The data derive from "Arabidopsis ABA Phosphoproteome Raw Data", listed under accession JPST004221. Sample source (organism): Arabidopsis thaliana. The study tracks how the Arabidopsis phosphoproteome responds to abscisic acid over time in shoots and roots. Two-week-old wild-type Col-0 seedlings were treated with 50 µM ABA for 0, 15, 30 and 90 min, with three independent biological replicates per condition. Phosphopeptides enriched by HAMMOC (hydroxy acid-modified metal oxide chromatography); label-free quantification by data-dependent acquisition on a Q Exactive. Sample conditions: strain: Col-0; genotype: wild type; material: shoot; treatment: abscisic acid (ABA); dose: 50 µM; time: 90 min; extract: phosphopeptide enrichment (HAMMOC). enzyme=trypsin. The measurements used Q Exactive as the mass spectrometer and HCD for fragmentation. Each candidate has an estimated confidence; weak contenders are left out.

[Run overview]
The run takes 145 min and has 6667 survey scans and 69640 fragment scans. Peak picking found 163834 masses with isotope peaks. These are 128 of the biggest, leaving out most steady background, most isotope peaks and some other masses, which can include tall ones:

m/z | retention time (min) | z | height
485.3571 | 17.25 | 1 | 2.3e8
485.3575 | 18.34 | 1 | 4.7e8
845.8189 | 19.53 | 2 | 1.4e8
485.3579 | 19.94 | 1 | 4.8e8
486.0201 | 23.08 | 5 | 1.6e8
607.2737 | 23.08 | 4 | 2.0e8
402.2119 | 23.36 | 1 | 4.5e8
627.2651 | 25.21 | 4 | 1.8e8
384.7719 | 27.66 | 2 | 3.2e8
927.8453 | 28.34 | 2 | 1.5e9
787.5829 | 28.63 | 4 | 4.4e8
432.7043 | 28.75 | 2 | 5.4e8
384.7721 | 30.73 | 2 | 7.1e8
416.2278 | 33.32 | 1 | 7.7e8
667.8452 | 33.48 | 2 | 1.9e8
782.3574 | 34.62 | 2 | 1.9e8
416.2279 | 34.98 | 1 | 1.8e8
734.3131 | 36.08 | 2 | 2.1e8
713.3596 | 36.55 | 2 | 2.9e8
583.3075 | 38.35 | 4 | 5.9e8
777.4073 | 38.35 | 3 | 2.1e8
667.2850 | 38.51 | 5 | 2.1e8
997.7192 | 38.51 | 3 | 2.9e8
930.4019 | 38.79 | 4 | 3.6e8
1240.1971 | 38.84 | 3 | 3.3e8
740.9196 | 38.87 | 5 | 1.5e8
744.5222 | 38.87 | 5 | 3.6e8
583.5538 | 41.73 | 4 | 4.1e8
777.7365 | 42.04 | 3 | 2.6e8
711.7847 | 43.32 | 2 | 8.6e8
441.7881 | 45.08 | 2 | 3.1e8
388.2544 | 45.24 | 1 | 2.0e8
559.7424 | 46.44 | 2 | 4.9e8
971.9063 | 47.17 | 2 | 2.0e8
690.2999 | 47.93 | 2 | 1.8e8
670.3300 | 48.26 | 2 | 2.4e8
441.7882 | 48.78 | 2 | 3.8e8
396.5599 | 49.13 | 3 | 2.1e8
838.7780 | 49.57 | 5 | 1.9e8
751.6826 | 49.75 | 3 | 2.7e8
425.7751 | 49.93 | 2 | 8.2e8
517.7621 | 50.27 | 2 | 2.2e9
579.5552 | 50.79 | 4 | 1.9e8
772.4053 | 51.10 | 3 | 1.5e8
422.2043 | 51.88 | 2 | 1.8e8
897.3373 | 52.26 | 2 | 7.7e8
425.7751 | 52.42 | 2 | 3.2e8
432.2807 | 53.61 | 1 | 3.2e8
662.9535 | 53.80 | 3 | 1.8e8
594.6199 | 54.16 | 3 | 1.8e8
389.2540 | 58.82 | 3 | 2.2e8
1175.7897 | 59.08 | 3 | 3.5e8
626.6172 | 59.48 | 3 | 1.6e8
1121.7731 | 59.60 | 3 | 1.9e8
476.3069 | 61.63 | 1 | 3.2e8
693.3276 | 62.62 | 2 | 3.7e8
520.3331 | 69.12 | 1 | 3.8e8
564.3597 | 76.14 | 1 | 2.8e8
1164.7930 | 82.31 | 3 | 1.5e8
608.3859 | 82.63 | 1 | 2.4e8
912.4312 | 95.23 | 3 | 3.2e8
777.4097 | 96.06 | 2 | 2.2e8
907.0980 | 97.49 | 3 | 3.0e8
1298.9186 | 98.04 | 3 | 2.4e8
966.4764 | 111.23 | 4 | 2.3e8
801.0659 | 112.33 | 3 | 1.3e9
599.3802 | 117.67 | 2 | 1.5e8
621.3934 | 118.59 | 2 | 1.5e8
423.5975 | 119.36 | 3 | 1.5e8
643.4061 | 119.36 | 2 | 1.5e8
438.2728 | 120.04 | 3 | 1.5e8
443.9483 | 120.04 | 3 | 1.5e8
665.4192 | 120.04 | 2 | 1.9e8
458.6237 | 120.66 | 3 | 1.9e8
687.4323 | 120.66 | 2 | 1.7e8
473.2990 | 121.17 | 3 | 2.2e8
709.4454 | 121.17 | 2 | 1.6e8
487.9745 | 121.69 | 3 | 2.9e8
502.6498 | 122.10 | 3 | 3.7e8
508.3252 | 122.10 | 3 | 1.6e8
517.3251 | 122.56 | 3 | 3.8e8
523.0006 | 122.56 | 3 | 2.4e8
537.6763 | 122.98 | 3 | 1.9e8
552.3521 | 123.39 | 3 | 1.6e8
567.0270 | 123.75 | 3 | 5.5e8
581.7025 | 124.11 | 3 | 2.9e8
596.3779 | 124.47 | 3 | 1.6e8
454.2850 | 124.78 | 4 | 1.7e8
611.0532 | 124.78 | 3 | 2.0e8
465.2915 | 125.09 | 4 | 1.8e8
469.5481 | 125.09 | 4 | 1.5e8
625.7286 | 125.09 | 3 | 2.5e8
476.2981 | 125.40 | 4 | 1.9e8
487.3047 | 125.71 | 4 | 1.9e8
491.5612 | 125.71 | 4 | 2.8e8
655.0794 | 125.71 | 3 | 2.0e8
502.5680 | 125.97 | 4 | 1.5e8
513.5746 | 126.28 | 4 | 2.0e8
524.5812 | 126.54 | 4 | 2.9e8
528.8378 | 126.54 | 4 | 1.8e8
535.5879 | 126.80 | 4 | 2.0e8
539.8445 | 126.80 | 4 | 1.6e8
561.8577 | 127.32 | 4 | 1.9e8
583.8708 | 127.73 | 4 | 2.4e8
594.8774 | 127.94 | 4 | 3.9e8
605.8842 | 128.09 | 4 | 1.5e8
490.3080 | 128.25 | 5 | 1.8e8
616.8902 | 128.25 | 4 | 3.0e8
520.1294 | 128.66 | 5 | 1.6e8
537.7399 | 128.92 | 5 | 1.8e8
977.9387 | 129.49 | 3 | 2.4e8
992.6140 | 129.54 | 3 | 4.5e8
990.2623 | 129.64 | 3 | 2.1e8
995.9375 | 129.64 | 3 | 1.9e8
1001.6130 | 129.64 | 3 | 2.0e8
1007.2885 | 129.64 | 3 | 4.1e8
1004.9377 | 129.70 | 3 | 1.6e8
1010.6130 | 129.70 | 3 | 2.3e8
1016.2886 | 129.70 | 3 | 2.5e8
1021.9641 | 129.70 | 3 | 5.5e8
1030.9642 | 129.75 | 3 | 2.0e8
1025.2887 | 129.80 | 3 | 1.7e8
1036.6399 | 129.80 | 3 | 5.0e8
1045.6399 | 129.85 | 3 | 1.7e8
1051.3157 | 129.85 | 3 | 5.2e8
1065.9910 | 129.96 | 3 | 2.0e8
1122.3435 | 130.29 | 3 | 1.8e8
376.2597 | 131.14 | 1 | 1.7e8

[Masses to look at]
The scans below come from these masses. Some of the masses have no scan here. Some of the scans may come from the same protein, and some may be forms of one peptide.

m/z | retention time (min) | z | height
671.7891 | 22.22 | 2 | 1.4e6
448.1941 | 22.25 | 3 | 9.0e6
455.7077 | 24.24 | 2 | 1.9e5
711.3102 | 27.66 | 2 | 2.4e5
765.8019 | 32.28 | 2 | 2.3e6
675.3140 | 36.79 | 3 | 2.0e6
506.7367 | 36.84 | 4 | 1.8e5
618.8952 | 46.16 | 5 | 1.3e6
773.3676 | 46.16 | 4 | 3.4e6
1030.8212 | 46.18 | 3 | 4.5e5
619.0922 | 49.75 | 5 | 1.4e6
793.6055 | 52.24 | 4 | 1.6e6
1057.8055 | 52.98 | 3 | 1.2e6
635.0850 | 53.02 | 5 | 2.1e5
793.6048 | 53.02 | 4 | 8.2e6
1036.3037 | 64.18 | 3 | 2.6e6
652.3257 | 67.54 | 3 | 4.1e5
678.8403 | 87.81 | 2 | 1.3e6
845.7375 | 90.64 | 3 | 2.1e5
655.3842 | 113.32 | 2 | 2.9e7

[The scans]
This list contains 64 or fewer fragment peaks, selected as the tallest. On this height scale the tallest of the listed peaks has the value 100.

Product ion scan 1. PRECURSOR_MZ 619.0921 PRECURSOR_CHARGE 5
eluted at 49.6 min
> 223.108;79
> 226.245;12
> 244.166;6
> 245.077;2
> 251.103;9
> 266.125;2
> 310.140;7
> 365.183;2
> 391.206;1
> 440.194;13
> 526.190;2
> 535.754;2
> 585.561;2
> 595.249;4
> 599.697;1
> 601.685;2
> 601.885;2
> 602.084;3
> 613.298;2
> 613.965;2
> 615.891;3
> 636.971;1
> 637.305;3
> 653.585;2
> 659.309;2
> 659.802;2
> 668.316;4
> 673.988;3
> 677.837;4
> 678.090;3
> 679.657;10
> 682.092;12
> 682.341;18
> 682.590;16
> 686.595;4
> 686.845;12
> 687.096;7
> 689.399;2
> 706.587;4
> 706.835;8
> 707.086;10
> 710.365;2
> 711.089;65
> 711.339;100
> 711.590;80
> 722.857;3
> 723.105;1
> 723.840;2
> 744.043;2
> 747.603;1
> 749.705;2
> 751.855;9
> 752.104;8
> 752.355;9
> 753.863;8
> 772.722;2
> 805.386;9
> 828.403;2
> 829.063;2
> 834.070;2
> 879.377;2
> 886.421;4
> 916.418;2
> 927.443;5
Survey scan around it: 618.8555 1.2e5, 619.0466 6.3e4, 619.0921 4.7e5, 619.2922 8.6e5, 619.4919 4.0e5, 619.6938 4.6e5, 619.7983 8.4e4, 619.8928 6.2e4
Peak labels:
y2: 244.166
y5: 595.249
y7: 805.386
y9^2: 535.754
y11^2: 668.316
y20^3: 772.722
y26^5: 601.685
b2: 251.103
b12^3: 440.194
y8-NH3: 916.418
y11-H2O^2: 659.309
y11-NH3^2: 659.802
a2: 223.108
y26^5 isotope: 601.885
y26^5 2nd isotope: 602.084
Call: SYN(+0.98)GTDHSTPTRPIIDQHHQPLPS(+79.97)SPK (prob. 0.35); else SYNGTDHSTPTRPIIDQHHQPLPSS(+79.97)PK via the M+1 peak (prob. 0.10)

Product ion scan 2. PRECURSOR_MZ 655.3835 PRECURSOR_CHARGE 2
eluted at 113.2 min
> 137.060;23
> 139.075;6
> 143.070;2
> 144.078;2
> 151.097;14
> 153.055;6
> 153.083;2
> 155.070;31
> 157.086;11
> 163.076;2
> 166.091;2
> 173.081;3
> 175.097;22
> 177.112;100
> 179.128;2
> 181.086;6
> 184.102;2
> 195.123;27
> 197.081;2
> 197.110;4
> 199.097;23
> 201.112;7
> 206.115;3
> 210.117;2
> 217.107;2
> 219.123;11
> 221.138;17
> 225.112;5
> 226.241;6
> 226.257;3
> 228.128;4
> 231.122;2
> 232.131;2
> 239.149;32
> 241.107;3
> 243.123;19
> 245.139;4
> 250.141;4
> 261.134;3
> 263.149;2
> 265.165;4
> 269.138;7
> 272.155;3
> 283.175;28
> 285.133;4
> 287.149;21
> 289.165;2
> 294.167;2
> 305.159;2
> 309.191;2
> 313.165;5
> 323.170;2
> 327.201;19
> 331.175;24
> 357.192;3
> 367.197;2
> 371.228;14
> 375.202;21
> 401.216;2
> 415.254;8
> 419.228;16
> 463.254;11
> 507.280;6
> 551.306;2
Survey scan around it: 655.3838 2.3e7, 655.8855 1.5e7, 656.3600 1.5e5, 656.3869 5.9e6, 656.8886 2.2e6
Peak labels: none made
Call: not identified

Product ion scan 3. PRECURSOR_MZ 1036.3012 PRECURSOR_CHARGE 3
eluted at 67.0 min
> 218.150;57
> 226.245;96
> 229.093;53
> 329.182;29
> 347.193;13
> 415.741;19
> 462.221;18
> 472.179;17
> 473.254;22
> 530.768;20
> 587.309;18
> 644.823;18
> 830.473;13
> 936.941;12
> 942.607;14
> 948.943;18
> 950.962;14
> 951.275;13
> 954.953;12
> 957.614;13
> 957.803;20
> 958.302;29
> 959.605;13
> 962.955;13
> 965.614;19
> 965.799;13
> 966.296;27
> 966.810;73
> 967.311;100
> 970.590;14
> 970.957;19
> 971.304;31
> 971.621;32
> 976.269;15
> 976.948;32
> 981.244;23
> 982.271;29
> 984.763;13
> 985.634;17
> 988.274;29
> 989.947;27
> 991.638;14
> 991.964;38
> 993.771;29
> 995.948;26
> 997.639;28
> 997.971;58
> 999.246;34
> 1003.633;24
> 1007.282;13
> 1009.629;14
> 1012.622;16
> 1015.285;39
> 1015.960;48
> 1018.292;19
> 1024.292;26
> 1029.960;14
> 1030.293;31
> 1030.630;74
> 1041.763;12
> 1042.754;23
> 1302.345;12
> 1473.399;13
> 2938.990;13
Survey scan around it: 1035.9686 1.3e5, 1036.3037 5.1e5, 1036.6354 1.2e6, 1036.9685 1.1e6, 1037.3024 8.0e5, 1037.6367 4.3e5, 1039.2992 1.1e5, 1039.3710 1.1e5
Peak labels: none made
Call: no peptide assigned

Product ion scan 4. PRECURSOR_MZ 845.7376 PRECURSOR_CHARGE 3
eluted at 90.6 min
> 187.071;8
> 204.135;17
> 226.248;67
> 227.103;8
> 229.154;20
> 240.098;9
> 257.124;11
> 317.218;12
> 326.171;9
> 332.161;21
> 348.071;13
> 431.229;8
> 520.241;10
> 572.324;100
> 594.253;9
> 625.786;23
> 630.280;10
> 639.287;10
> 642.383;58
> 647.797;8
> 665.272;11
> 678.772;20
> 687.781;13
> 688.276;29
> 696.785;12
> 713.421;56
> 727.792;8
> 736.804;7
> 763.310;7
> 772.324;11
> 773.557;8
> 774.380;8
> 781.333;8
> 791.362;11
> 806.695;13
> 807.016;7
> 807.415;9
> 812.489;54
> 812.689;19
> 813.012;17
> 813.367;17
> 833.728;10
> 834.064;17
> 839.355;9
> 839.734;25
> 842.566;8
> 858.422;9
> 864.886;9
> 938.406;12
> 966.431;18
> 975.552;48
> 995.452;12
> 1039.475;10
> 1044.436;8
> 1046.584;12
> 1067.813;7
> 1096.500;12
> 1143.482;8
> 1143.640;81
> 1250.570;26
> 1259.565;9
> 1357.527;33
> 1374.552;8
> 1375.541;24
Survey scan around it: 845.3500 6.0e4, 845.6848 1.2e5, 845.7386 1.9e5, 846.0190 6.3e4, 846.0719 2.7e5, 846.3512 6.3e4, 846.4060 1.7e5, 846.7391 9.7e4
Peak labels:
y2: 204.135
y3: 317.218
y6: 642.383
y7: 713.421
y8: 812.489
y9: 975.552
y10: 1046.584
y11: 1143.640
y11^2: 572.324
b2: 257.124
b12^2: 696.785
b2-NH3: 240.098
b12-H2O: 1374.552
b12-NH3: 1375.541
b12-H3PO4^2: 647.797
b12-H2O^2: 687.781
b12-NH3^2: 688.276
b13-NH3^2: 736.804
b14-NH3^2: 772.324
b15-H3PO4^2: 813.367
b17-H2O^2: 938.406
parent-H2O^3: 839.734
internal PE: 227.103
internal PEV: 326.171
internal PAY: 332.161
internal PAYV: 431.229
Call: QQDGLLHTT(+79.97)C(+57.02)GTPAYVAPEVIGK (prob. 0.45); else QQDGLLHT(+79.97)TC(+57.02)GTPAYVAPEVIGK (prob. 0.40); else QQDGLLHTTC(+57.02)GT(+79.97)PAYVAPEVIGK (prob. 0.05)
The fragments leave the site open.

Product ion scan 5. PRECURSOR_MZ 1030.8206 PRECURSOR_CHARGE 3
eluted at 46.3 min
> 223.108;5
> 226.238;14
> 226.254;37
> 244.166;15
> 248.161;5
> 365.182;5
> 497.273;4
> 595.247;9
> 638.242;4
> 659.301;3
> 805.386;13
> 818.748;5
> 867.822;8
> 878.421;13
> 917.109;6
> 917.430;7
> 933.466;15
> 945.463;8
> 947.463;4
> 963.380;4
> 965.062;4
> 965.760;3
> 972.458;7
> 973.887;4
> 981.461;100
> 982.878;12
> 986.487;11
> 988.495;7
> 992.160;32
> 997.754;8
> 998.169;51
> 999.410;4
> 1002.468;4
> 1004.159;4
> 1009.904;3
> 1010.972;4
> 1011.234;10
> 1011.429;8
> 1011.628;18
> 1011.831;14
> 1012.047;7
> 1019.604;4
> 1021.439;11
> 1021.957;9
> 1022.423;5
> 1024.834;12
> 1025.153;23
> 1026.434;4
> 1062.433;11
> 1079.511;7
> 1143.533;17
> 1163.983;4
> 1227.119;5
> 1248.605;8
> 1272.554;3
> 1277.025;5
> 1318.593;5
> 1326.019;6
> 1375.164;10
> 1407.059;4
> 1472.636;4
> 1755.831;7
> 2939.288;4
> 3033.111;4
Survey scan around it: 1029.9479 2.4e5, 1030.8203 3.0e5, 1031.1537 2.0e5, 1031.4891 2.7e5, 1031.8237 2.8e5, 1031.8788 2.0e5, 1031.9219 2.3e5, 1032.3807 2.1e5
Peak labels:
y2: 244.166
y5: 595.247
y7: 805.386
y21^2: 1227.119
b6: 638.242
b9: 963.380
b12^2: 659.301
b16: 1755.831
b16^2: 878.421
b18^2: 1010.972
b19^2: 1079.511
b20^2: 1143.533
b22^2: 1248.605
y5-H3PO4: 497.273
y11-NH3: 1318.593
b18-NH3^2: 1002.468
b25-H3PO4^2: 1375.164
a2: 223.108
parent-H3PO4^3: 998.169
parent-NH3^3: 1025.153
Call: SYNGTDHSTPTRPIIDQHHQPLPSS(+79.97)PK (prob. 0.80); else SYNGTDHSTPTRPIIDQHHQPLPS(+79.97)SPK (prob. 0.05)
The fragments leave the site open.

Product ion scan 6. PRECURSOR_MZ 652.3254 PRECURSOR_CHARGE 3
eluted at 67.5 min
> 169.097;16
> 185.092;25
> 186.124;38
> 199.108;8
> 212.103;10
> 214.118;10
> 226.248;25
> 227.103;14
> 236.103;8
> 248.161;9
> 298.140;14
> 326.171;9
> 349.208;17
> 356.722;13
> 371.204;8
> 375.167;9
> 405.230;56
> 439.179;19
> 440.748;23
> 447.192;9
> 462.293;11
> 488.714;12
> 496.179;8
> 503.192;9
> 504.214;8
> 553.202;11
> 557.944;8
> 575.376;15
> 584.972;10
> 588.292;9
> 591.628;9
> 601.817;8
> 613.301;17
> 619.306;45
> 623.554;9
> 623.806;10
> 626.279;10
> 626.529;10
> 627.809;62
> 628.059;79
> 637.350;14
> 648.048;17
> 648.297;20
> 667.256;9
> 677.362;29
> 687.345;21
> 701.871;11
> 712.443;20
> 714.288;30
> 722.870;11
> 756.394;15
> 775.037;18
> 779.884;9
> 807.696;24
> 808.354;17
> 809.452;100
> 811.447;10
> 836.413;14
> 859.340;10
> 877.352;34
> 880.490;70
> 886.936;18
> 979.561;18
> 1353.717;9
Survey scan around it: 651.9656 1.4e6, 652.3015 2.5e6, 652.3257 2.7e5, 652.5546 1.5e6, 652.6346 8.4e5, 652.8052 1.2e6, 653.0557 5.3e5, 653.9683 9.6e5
Peak labels:
y10^2: 588.292
y12^2: 687.345
y13^2: 722.870
y14^2: 779.884
b2: 169.097
b3: 298.140
Call: APEVNAPTPVSLS(+79.97)PKPDR (prob. 0.75); else APEVNAPTPVS(+79.97)LSPKPDR (prob. 0.10)
The fragments leave the site open.

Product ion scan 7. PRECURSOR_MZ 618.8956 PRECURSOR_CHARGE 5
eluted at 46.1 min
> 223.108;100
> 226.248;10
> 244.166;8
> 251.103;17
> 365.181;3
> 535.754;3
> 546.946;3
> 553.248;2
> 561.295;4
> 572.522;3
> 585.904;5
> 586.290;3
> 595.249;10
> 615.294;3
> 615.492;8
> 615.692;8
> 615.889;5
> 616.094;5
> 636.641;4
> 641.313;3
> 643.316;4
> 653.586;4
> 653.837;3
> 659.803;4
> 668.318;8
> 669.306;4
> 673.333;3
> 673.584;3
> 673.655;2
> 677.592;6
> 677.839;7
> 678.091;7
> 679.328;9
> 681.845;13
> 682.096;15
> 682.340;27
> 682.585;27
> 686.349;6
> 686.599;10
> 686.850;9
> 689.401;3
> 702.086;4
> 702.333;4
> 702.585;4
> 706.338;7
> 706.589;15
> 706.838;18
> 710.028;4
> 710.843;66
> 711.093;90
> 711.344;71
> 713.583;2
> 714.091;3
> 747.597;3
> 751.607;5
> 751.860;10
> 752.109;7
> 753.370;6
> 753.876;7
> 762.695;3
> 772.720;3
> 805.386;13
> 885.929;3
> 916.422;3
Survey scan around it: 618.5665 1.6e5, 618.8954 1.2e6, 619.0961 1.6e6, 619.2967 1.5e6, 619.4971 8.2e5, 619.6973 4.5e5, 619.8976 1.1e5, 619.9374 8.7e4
Peak labels:
y2: 244.166
y5: 595.249
y7: 805.386
y9^2: 535.754
y11^2: 668.318
y18^3: 710.028
y20^3: 772.720
b2: 251.103
b20^3: 762.695
y8-NH3: 916.422
y11-NH3^2: 659.803
a2: 223.108
parent-H2O^5: 615.294
parent-NH3^5: 615.492
parent-NH3^5 isotope: 615.692
parent-NH3^5 2nd isotope: 615.889
parent-NH3^5 3rd isotope: 616.094
Call: SYNGTDHSTPTRPIIDQHHQPLPSS(+79.97)PK (prob. 0.75); else SYNGTDHSTPTRPIIDQHHQPLPS(+79.97)SPK (prob. 0.15)
The fragments leave the site open.

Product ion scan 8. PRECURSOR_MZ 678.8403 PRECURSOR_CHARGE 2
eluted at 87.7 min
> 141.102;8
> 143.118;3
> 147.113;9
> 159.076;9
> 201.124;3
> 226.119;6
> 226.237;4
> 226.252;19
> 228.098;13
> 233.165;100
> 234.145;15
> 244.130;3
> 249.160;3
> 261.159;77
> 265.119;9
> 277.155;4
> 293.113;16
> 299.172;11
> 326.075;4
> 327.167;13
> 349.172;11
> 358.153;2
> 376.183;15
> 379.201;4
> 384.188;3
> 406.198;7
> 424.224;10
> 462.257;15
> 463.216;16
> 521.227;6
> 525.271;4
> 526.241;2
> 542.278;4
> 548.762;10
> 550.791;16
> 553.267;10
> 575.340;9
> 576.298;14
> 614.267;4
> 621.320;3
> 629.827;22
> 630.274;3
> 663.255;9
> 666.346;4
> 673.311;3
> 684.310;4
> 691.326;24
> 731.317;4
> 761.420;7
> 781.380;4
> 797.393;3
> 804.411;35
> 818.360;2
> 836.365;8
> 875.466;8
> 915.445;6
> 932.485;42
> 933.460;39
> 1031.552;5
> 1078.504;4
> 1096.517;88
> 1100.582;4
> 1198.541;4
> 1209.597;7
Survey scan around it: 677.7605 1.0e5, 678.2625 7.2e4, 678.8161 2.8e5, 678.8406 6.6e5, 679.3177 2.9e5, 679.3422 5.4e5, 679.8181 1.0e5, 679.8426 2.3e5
Peak labels:
y1: 147.113
y3: 376.183
y4: 463.216
y5: 576.298
y6: 691.326
y7: 804.411
y8: 933.460
y9: 1096.517
y9^2: 548.762
y10: 1209.597
b2: 261.159
b3: 424.224
b4: 553.267
b5: 666.346
b6: 781.380
y2-H2O: 244.130
y6-H2O: 673.311
y8-H2O: 915.445
b9-NH3: 1078.504
a2: 233.165
a4: 525.271
internal LS: 201.124
internal LY-CO: 249.160
internal YE-CO: 265.119
internal LY: 277.155
internal YE: 293.113
internal LYE: 406.198
internal YELD: 521.227
Call: FLYELDLSNN(+0.98)K (prob. 0.90); else FLYELDLSN(+0.98)NK (prob. 0.10)
The fragments leave the site open.

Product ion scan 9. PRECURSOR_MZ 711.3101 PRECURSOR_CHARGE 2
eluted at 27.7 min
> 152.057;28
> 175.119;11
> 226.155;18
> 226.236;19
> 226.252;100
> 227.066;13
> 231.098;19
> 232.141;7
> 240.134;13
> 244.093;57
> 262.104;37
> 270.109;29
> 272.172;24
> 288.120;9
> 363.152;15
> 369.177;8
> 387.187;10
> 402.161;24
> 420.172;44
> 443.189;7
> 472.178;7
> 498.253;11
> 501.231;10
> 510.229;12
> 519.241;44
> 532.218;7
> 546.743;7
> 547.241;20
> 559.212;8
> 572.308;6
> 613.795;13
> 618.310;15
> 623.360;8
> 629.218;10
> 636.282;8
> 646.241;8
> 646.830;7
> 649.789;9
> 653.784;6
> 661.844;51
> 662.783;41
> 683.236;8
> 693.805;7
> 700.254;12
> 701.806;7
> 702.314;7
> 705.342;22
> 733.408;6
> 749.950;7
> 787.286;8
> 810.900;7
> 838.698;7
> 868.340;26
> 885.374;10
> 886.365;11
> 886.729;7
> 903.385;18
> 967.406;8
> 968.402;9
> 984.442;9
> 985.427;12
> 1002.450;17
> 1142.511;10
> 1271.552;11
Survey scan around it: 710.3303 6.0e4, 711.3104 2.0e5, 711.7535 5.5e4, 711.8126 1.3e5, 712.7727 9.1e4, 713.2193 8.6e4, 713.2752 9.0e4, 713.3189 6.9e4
Peak labels:
y2: 262.104
y3: 363.152
y4: 420.172
y5: 519.241
y6: 618.310
y7: 705.342
b6: 646.241
b9: 903.385
b10: 1002.450
y2-H2O: 244.093
y4-H2O: 402.161
y5-H2O: 501.231
b6-NH3: 629.218
b7-NH3: 700.254
b8-NH3: 787.286
b9-H2O: 885.374
b10-H2O: 984.442
b10-NH3: 985.427
b12-H2O: 1142.511
b13-H2O: 1271.552
internal EAS-H2O: 270.109
internal EAS: 288.120
internal EASV: 387.187
internal NNNE: 472.178
Call: SSNNNEASVVGTEN (prob. 0.99)

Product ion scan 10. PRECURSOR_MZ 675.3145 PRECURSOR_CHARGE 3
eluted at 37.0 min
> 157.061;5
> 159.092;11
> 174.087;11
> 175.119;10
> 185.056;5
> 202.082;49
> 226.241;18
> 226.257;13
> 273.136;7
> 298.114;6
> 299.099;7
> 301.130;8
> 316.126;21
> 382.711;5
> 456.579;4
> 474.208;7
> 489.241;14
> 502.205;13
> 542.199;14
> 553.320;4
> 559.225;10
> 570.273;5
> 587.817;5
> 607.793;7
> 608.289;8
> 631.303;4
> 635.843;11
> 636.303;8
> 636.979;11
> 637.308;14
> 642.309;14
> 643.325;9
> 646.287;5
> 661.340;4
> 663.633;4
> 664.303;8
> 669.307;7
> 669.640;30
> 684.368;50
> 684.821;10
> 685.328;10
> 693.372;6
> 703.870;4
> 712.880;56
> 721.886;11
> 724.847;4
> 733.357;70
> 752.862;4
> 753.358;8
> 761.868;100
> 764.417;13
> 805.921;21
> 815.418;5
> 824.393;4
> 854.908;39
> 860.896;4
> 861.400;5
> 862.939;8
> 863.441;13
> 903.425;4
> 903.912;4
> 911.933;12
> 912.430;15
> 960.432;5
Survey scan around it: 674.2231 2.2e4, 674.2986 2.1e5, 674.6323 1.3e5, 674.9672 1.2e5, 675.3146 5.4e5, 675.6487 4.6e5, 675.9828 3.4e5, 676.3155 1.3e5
Peak labels:
y1: 175.119
y4: 553.320
y6: 764.417
y6^2: 382.711
y10^2: 636.303
y12^2: 733.357
y13^2: 761.868
y14^2: 854.908
y14^3: 570.273
y15^2: 911.933
y15^3: 608.289
b2: 202.082
b3: 316.126
b4: 502.205
b5: 559.225
y11-H3PO4^2: 635.843
y12-H3PO4^2: 684.368
y12-NH3^2: 724.847
y13-H3PO4^2: 712.880
y13-H2O^2: 752.862
y13-NH3^2: 753.358
y14-H3PO4^2: 805.921
y15-H3PO4^2: 862.939
b2-NH3: 185.056
b3-H2O: 298.114
b3-NH3: 299.099
b5-NH3: 542.199
a2: 174.087
a4: 474.208
parent-H2O^3: 669.307
parent-NH3^3: 669.640
internal NW-CO: 273.136
internal NW: 301.130
W immonium: 159.092
y15-H3PO4^2 isotope: 863.441
y15^2 isotope: 912.430
Call: NSNWGPPPSRS(+79.97)PNQHIR (prob. 0.85); else NSNWGPPPS(+79.97)RSPNQHIR (prob. 0.10)
The fragments leave the site open.

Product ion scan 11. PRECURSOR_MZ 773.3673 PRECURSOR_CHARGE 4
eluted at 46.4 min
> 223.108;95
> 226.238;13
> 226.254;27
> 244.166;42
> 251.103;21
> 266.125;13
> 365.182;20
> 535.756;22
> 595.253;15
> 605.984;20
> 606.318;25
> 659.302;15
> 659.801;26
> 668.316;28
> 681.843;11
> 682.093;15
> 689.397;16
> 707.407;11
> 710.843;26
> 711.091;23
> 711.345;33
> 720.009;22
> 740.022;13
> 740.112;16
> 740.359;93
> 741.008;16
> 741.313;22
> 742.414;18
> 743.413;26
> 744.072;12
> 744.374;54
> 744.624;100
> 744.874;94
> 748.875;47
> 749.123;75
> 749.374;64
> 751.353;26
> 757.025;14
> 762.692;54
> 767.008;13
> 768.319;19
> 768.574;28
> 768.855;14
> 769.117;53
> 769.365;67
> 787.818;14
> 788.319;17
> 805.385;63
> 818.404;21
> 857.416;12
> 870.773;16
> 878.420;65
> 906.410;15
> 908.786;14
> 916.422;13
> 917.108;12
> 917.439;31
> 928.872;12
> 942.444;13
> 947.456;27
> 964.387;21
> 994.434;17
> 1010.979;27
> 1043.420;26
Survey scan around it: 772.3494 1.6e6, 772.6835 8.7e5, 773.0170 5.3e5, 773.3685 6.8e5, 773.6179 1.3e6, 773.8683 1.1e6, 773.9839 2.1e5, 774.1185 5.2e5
Peak labels:
y2: 244.166
y5: 595.253
y7: 805.385
y9^2: 535.756
y11^2: 668.316
y21^3: 818.404
y25^3: 947.456
y25^4: 710.843
b2: 251.103
b12^2: 659.302
b16^2: 878.420
b17^2: 942.444
b18^2: 1010.979
b19^3: 720.009
b20^3: 762.692
y7-H3PO4: 707.407
y8-NH3: 916.422
y11-NH3^2: 659.801
a2: 223.108
parent-H3PO4^4: 748.875
parent-NH3^4: 769.117
y25^4 isotope: 711.091
y25^4 2nd isotope: 711.345
parent-H3PO4^4 isotope: 749.123
parent-H3PO4^4 2nd isotope: 749.374
parent-NH3^4 isotope: 769.365
Call: SYNGTDHSTPTRPIIDQHHQPLPSS(+79.97)PK (prob. 0.75); else SYNGTDHSTPTRPIIDQHHQPLPS(+79.97)SPK (prob. 0.15)
The fragments leave the site open.

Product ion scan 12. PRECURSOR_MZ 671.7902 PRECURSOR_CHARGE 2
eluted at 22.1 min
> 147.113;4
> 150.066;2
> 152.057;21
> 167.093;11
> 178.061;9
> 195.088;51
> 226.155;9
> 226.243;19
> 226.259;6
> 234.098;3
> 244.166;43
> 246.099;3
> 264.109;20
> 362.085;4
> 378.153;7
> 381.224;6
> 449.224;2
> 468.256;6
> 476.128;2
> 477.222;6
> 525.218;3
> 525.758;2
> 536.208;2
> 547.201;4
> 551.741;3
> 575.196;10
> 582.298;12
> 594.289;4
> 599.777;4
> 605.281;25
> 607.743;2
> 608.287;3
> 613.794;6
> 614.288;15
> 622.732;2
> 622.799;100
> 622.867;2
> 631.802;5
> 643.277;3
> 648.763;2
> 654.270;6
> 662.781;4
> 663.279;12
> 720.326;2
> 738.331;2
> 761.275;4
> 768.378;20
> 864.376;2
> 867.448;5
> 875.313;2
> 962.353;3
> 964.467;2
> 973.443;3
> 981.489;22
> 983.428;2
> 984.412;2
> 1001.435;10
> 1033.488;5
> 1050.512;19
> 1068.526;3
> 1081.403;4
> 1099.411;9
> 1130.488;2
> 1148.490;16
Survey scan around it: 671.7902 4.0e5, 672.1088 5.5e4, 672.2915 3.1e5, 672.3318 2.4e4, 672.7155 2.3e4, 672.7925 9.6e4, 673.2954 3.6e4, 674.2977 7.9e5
Peak labels:
y1: 147.113
y2: 244.166
y3: 381.224
y4: 468.256
y5: 582.298
y6: 768.378
y7: 867.448
y8: 981.489
y9: 1148.490
y10^2: 643.277
b2: 195.088
b3: 362.085
b4: 476.128
b5: 575.196
b6: 761.275
b7: 875.313
b8: 962.353
b9: 1099.411
y2-H2O: 226.155
y8-NH3: 964.467
y9-H3PO4: 1050.512
y9-H2O: 1130.488
y9-H3PO4^2: 525.758
y10-H3PO4^2: 594.289
b3-H3PO4: 264.109
b4-H3PO4: 378.153
b5-H3PO4: 477.222
b8-H3PO4: 864.376
b9-H3PO4: 1001.435
b9-H2O: 1081.403
a2: 167.093
a5: 547.201
parent-H3PO4^2: 622.799
parent-H2O^2: 662.781
parent-NH3^2: 663.279
internal WNSH: 525.218
Call: GHS(+79.97)NVWNSHPK (prob. 0.99)

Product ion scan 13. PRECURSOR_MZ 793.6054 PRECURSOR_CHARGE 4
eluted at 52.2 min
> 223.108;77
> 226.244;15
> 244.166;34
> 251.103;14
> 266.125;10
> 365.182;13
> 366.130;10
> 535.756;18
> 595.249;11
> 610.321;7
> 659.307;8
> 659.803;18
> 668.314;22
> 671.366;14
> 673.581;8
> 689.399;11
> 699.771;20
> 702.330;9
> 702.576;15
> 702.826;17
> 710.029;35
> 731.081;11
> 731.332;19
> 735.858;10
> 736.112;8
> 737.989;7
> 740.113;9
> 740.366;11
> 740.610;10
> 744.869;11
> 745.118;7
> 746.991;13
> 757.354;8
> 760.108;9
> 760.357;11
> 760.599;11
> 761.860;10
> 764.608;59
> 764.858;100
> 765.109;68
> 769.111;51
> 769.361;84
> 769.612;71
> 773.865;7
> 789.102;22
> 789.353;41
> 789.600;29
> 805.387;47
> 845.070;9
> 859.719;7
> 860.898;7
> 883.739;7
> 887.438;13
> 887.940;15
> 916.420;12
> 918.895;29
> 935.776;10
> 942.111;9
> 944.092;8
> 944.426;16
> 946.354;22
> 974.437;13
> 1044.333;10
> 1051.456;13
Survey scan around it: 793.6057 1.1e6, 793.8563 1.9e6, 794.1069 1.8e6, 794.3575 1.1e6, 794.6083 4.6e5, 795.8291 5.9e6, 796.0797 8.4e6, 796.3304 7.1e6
Peak labels:
y2: 244.166
y5: 595.249
y7: 805.387
y9^2: 535.756
y11^2: 668.314
y15^2: 887.438
y18^3: 710.029
y25^3: 974.437
y25^4: 731.081
b2: 251.103
b3: 366.130
b9: 1044.333
b12^2: 699.771
b16^2: 918.895
b18^2: 1051.456
b19^3: 746.991
b22^3: 859.719
y8-NH3: 916.420
y11-H2O^2: 659.307
y11-NH3^2: 659.803
y13-NH3^2: 773.865
b9-H3PO4: 946.354
a2: 223.108
parent-H3PO4^4: 769.111
parent-H2O^4: 789.102
parent-NH3^4: 789.353
internal QH: 266.125
y25^4 isotope: 731.332
parent-H3PO4^4 isotope: 769.361
parent-H3PO4^4 2nd isotope: 769.612
parent-NH3^4 isotope: 789.600
y15^2 isotope: 887.940
Call: SYN(+0.98)GT(+79.97)DHSTPTRPIIDQHHQPLPS(+79.97)SPK (prob. 0.75)

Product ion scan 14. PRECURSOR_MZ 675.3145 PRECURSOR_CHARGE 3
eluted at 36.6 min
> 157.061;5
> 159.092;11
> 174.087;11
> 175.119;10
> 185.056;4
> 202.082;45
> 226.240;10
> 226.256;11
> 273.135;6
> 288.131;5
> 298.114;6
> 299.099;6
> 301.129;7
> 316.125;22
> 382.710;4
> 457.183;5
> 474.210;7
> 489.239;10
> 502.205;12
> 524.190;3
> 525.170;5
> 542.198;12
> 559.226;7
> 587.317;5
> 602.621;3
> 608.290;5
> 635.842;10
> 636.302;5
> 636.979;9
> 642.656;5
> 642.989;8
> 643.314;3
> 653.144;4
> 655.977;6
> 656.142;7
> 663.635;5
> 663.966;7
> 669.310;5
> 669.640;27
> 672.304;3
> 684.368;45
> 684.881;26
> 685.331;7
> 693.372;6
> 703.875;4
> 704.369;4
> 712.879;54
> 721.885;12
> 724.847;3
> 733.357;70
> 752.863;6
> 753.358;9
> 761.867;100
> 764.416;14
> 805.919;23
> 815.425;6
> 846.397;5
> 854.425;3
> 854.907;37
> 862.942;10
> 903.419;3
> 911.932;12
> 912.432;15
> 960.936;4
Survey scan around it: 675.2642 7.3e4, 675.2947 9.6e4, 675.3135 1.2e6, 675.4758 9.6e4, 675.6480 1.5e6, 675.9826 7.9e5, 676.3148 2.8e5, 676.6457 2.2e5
Same precursor as scan 10 and at about the same time. Shared peaks include that scan's y6, y6^2, y10^2, y12^2, y13^2, y14^2, y15^2 and y15^3.
Peak labels:
y1: 175.119
y6: 764.416
y6^2: 382.710
y10^2: 636.302
y12^2: 733.357
y13^2: 761.867
y14^2: 854.907
y15^2: 911.932
y15^3: 608.290
b2: 202.082
b3: 316.125
b4: 502.205
b5: 559.226
y10-H3PO4^2: 587.317
y11-H3PO4^2: 635.842
y12-H3PO4^2: 684.368
y12-NH3^2: 724.847
y13-H3PO4^2: 712.879
y13-H2O^2: 752.863
y13-NH3^2: 753.358
y14-H3PO4^2: 805.919
y14-NH3^2: 846.397
y15-H3PO4^2: 862.942
y15-NH3^2: 903.419
b2-NH3: 185.056
b3-H2O: 298.114
b3-NH3: 299.099
b5-NH3: 542.198
a2: 174.087
a3: 288.131
a4: 474.210
parent-H3PO4^3: 642.656
parent-H2O^3: 669.310
parent-NH3^3: 669.640
internal NW-CO: 273.135
internal NW: 301.129
W immonium: 159.092
parent-H3PO4^3 isotope: 642.989
y15^2 isotope: 912.432
Call: NSNWGPPPSRS(+79.97)PNQHIR (prob. 0.85); else NSNWGPPPS(+79.97)RSPNQHIR (prob. 0.15)
The fragments leave the site open.

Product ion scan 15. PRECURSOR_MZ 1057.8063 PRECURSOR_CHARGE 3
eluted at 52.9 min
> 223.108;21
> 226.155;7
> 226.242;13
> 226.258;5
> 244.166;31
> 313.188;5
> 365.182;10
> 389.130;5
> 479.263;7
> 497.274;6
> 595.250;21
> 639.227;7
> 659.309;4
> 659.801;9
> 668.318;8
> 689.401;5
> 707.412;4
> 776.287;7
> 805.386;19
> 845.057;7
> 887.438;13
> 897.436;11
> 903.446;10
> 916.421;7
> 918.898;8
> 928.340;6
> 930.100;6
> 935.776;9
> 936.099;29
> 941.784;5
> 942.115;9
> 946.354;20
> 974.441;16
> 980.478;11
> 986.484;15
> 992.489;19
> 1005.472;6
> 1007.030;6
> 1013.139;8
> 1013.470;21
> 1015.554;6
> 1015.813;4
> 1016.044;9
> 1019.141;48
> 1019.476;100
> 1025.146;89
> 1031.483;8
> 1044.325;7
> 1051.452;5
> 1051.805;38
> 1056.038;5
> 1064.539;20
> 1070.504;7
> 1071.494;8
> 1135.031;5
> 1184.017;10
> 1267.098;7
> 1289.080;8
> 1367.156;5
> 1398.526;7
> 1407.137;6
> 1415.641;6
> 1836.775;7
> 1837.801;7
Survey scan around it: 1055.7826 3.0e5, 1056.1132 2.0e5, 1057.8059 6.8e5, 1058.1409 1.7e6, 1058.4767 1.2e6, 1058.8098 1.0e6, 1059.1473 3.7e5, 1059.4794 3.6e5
Peak labels:
y2: 244.166
y5: 595.250
y7: 805.386
y9: 1070.504
y11^2: 668.318
y15^2: 887.438
y18^2: 1064.539
y21^2: 1267.098
y24^3: 936.099
y25^3: 974.441
b6: 639.227
b7: 776.287
b9: 1044.325
b12: 1398.526
b16: 1836.775
b16^2: 918.898
b18^2: 1051.452
b20^2: 1184.017
b22^2: 1289.080
y2-H2O: 226.155
y3-H3PO4: 313.188
y5-H3PO4: 497.274
y7-H3PO4: 707.412
y8-NH3: 916.421
y11-H2O^2: 659.309
y11-NH3^2: 659.801
y18-H3PO4^2: 1015.554
b9-H3PO4: 946.354
b20-H3PO4^2: 1135.031
b25-H3PO4^2: 1415.641
a2: 223.108
parent-H3PO4^3: 1025.146
parent-H2O^3: 1051.805
internal N(+0.98)GTD: 389.130
Call: SYN(+0.98)GTDHS(+79.97)TPTRPIIDQHHQPLPSS(+79.97)PK (prob. 0.90)

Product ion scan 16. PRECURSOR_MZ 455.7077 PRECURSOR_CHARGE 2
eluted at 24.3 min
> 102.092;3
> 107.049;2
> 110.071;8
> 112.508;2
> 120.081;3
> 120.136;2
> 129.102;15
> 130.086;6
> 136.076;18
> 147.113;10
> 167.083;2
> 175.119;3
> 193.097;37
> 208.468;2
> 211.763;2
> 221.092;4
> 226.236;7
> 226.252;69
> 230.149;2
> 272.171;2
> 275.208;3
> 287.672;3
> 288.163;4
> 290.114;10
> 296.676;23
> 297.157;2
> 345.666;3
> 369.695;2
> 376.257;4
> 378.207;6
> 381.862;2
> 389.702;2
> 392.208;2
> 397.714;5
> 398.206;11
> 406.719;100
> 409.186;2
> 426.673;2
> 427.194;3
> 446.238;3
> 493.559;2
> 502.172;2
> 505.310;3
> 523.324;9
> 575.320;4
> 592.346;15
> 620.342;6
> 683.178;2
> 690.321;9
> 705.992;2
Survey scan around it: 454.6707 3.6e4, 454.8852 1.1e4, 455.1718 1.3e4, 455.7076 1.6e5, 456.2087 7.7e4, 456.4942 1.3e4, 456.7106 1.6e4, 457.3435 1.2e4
Peak labels:
y1: 147.113
y2: 275.208
y3: 376.257
y4: 523.324
y5: 690.321
y5^2: 345.666
y6^2: 427.194
b2: 221.092
y1-H2O: 129.102
y1-NH3: 130.086
y4-H2O: 505.310
y5-H3PO4: 592.346
y5-H3PO4^2: 296.676
y6-H3PO4^2: 378.207
b3-H3PO4: 290.114
a2: 193.097
parent-H3PO4^2: 406.719
internal TK: 230.149
F immonium: 120.081
Y immonium: 136.076
Call: GYS(+79.97)FTKK (prob. 0.99)

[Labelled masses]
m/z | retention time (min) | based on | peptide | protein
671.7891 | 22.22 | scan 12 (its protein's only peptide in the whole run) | GHS(+79.97)NVWNSHPK | RPS29A (rests on one peptide)
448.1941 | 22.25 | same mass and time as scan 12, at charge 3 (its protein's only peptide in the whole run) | GHS(+79.97)NVWNSHPK | RPS29A (rests on one peptide)
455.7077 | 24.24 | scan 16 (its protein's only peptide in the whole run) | GYS(+79.97)FTKK | PBB1 (or a close relative) (rests on one peptide)
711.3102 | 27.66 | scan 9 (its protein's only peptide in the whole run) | SSNNNEASVVGTEN | STR4A (rests on one peptide)
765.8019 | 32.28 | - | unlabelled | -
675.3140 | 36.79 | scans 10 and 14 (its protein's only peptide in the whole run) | NSNWGPPPSRS(+79.97)PNQHIR (site uncertain) | F10B6.11 (Q9LQV9) (rests on one peptide)
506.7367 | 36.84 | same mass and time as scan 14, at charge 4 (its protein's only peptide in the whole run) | NSNWGPPPSRS(+79.97)PNQHIR (site uncertain) | F10B6.11 (Q9LQV9) (rests on one peptide)
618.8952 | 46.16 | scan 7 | SYNGTDHSTPTRPIIDQHHQPLPSS(+79.97)PK (site uncertain) | RIN4 pathogenic type III effector avirulence factor Avr cleavage site domain-containing protein (A0A654G991)
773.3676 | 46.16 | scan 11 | SYNGTDHSTPTRPIIDQHHQPLPSS(+79.97)PK (site uncertain) | RIN4 pathogenic type III effector avirulence factor Avr cleavage site domain-containing protein (A0A654G991)
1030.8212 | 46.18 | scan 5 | SYNGTDHSTPTRPIIDQHHQPLPSS(+79.97)PK (site uncertain) | RIN4 pathogenic type III effector avirulence factor Avr cleavage site domain-containing protein (A0A654G991)
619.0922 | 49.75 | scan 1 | SYN(+0.98)GTDHSTPTRPIIDQHHQPLPS(+79.97)SPK (only a guess) | RIN4 pathogenic type III effector avirulence factor Avr cleavage site domain-containing protein (A0A654G991), if the peptide is right
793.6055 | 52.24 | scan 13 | SYN(+0.98)GT(+79.97)DHSTPTRPIIDQHHQPLPS(+79.97)SPK (uncertain) | RIN4 pathogenic type III effector avirulence factor Avr cleavage site domain-containing protein (A0A654G991), if the peptide is right
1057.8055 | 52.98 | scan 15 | SYN(+0.98)GTDHS(+79.97)TPTRPIIDQHHQPLPSS(+79.97)PK | RIN4 pathogenic type III effector avirulence factor Avr cleavage site domain-containing protein (A0A654G991)
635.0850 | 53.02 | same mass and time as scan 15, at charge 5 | SYN(+0.98)GTDHS(+79.97)TPTRPIIDQHHQPLPSS(+79.97)PK | RIN4 pathogenic type III effector avirulence factor Avr cleavage site domain-containing protein (A0A654G991)
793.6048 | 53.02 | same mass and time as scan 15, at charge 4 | SYN(+0.98)GTDHS(+79.97)TPTRPIIDQHHQPLPSS(+79.97)PK | RIN4 pathogenic type III effector avirulence factor Avr cleavage site domain-containing protein (A0A654G991)
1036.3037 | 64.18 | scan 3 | unlabelled | -
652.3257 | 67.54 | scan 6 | APEVNAPTPVSLS(+79.97)PKPDR (site uncertain) | Uncharacterized protein T5N23_40 (Q9M1T2)
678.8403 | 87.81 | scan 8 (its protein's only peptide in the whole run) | FLYELDLSNN(+0.98)K (site uncertain) | Leucine-rich repeat (LRR) family protein (A0A654EST8) (rests on one peptide)
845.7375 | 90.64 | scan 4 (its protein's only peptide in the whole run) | QQDGLLHTT(+79.97)C(+57.02)GTPAYVAPEVIGK (site uncertain) | CIPK20 (rests on one peptide)
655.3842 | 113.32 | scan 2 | probably an ethoxylated polymer, one of a series 44.026 Da apart in neutral mass | -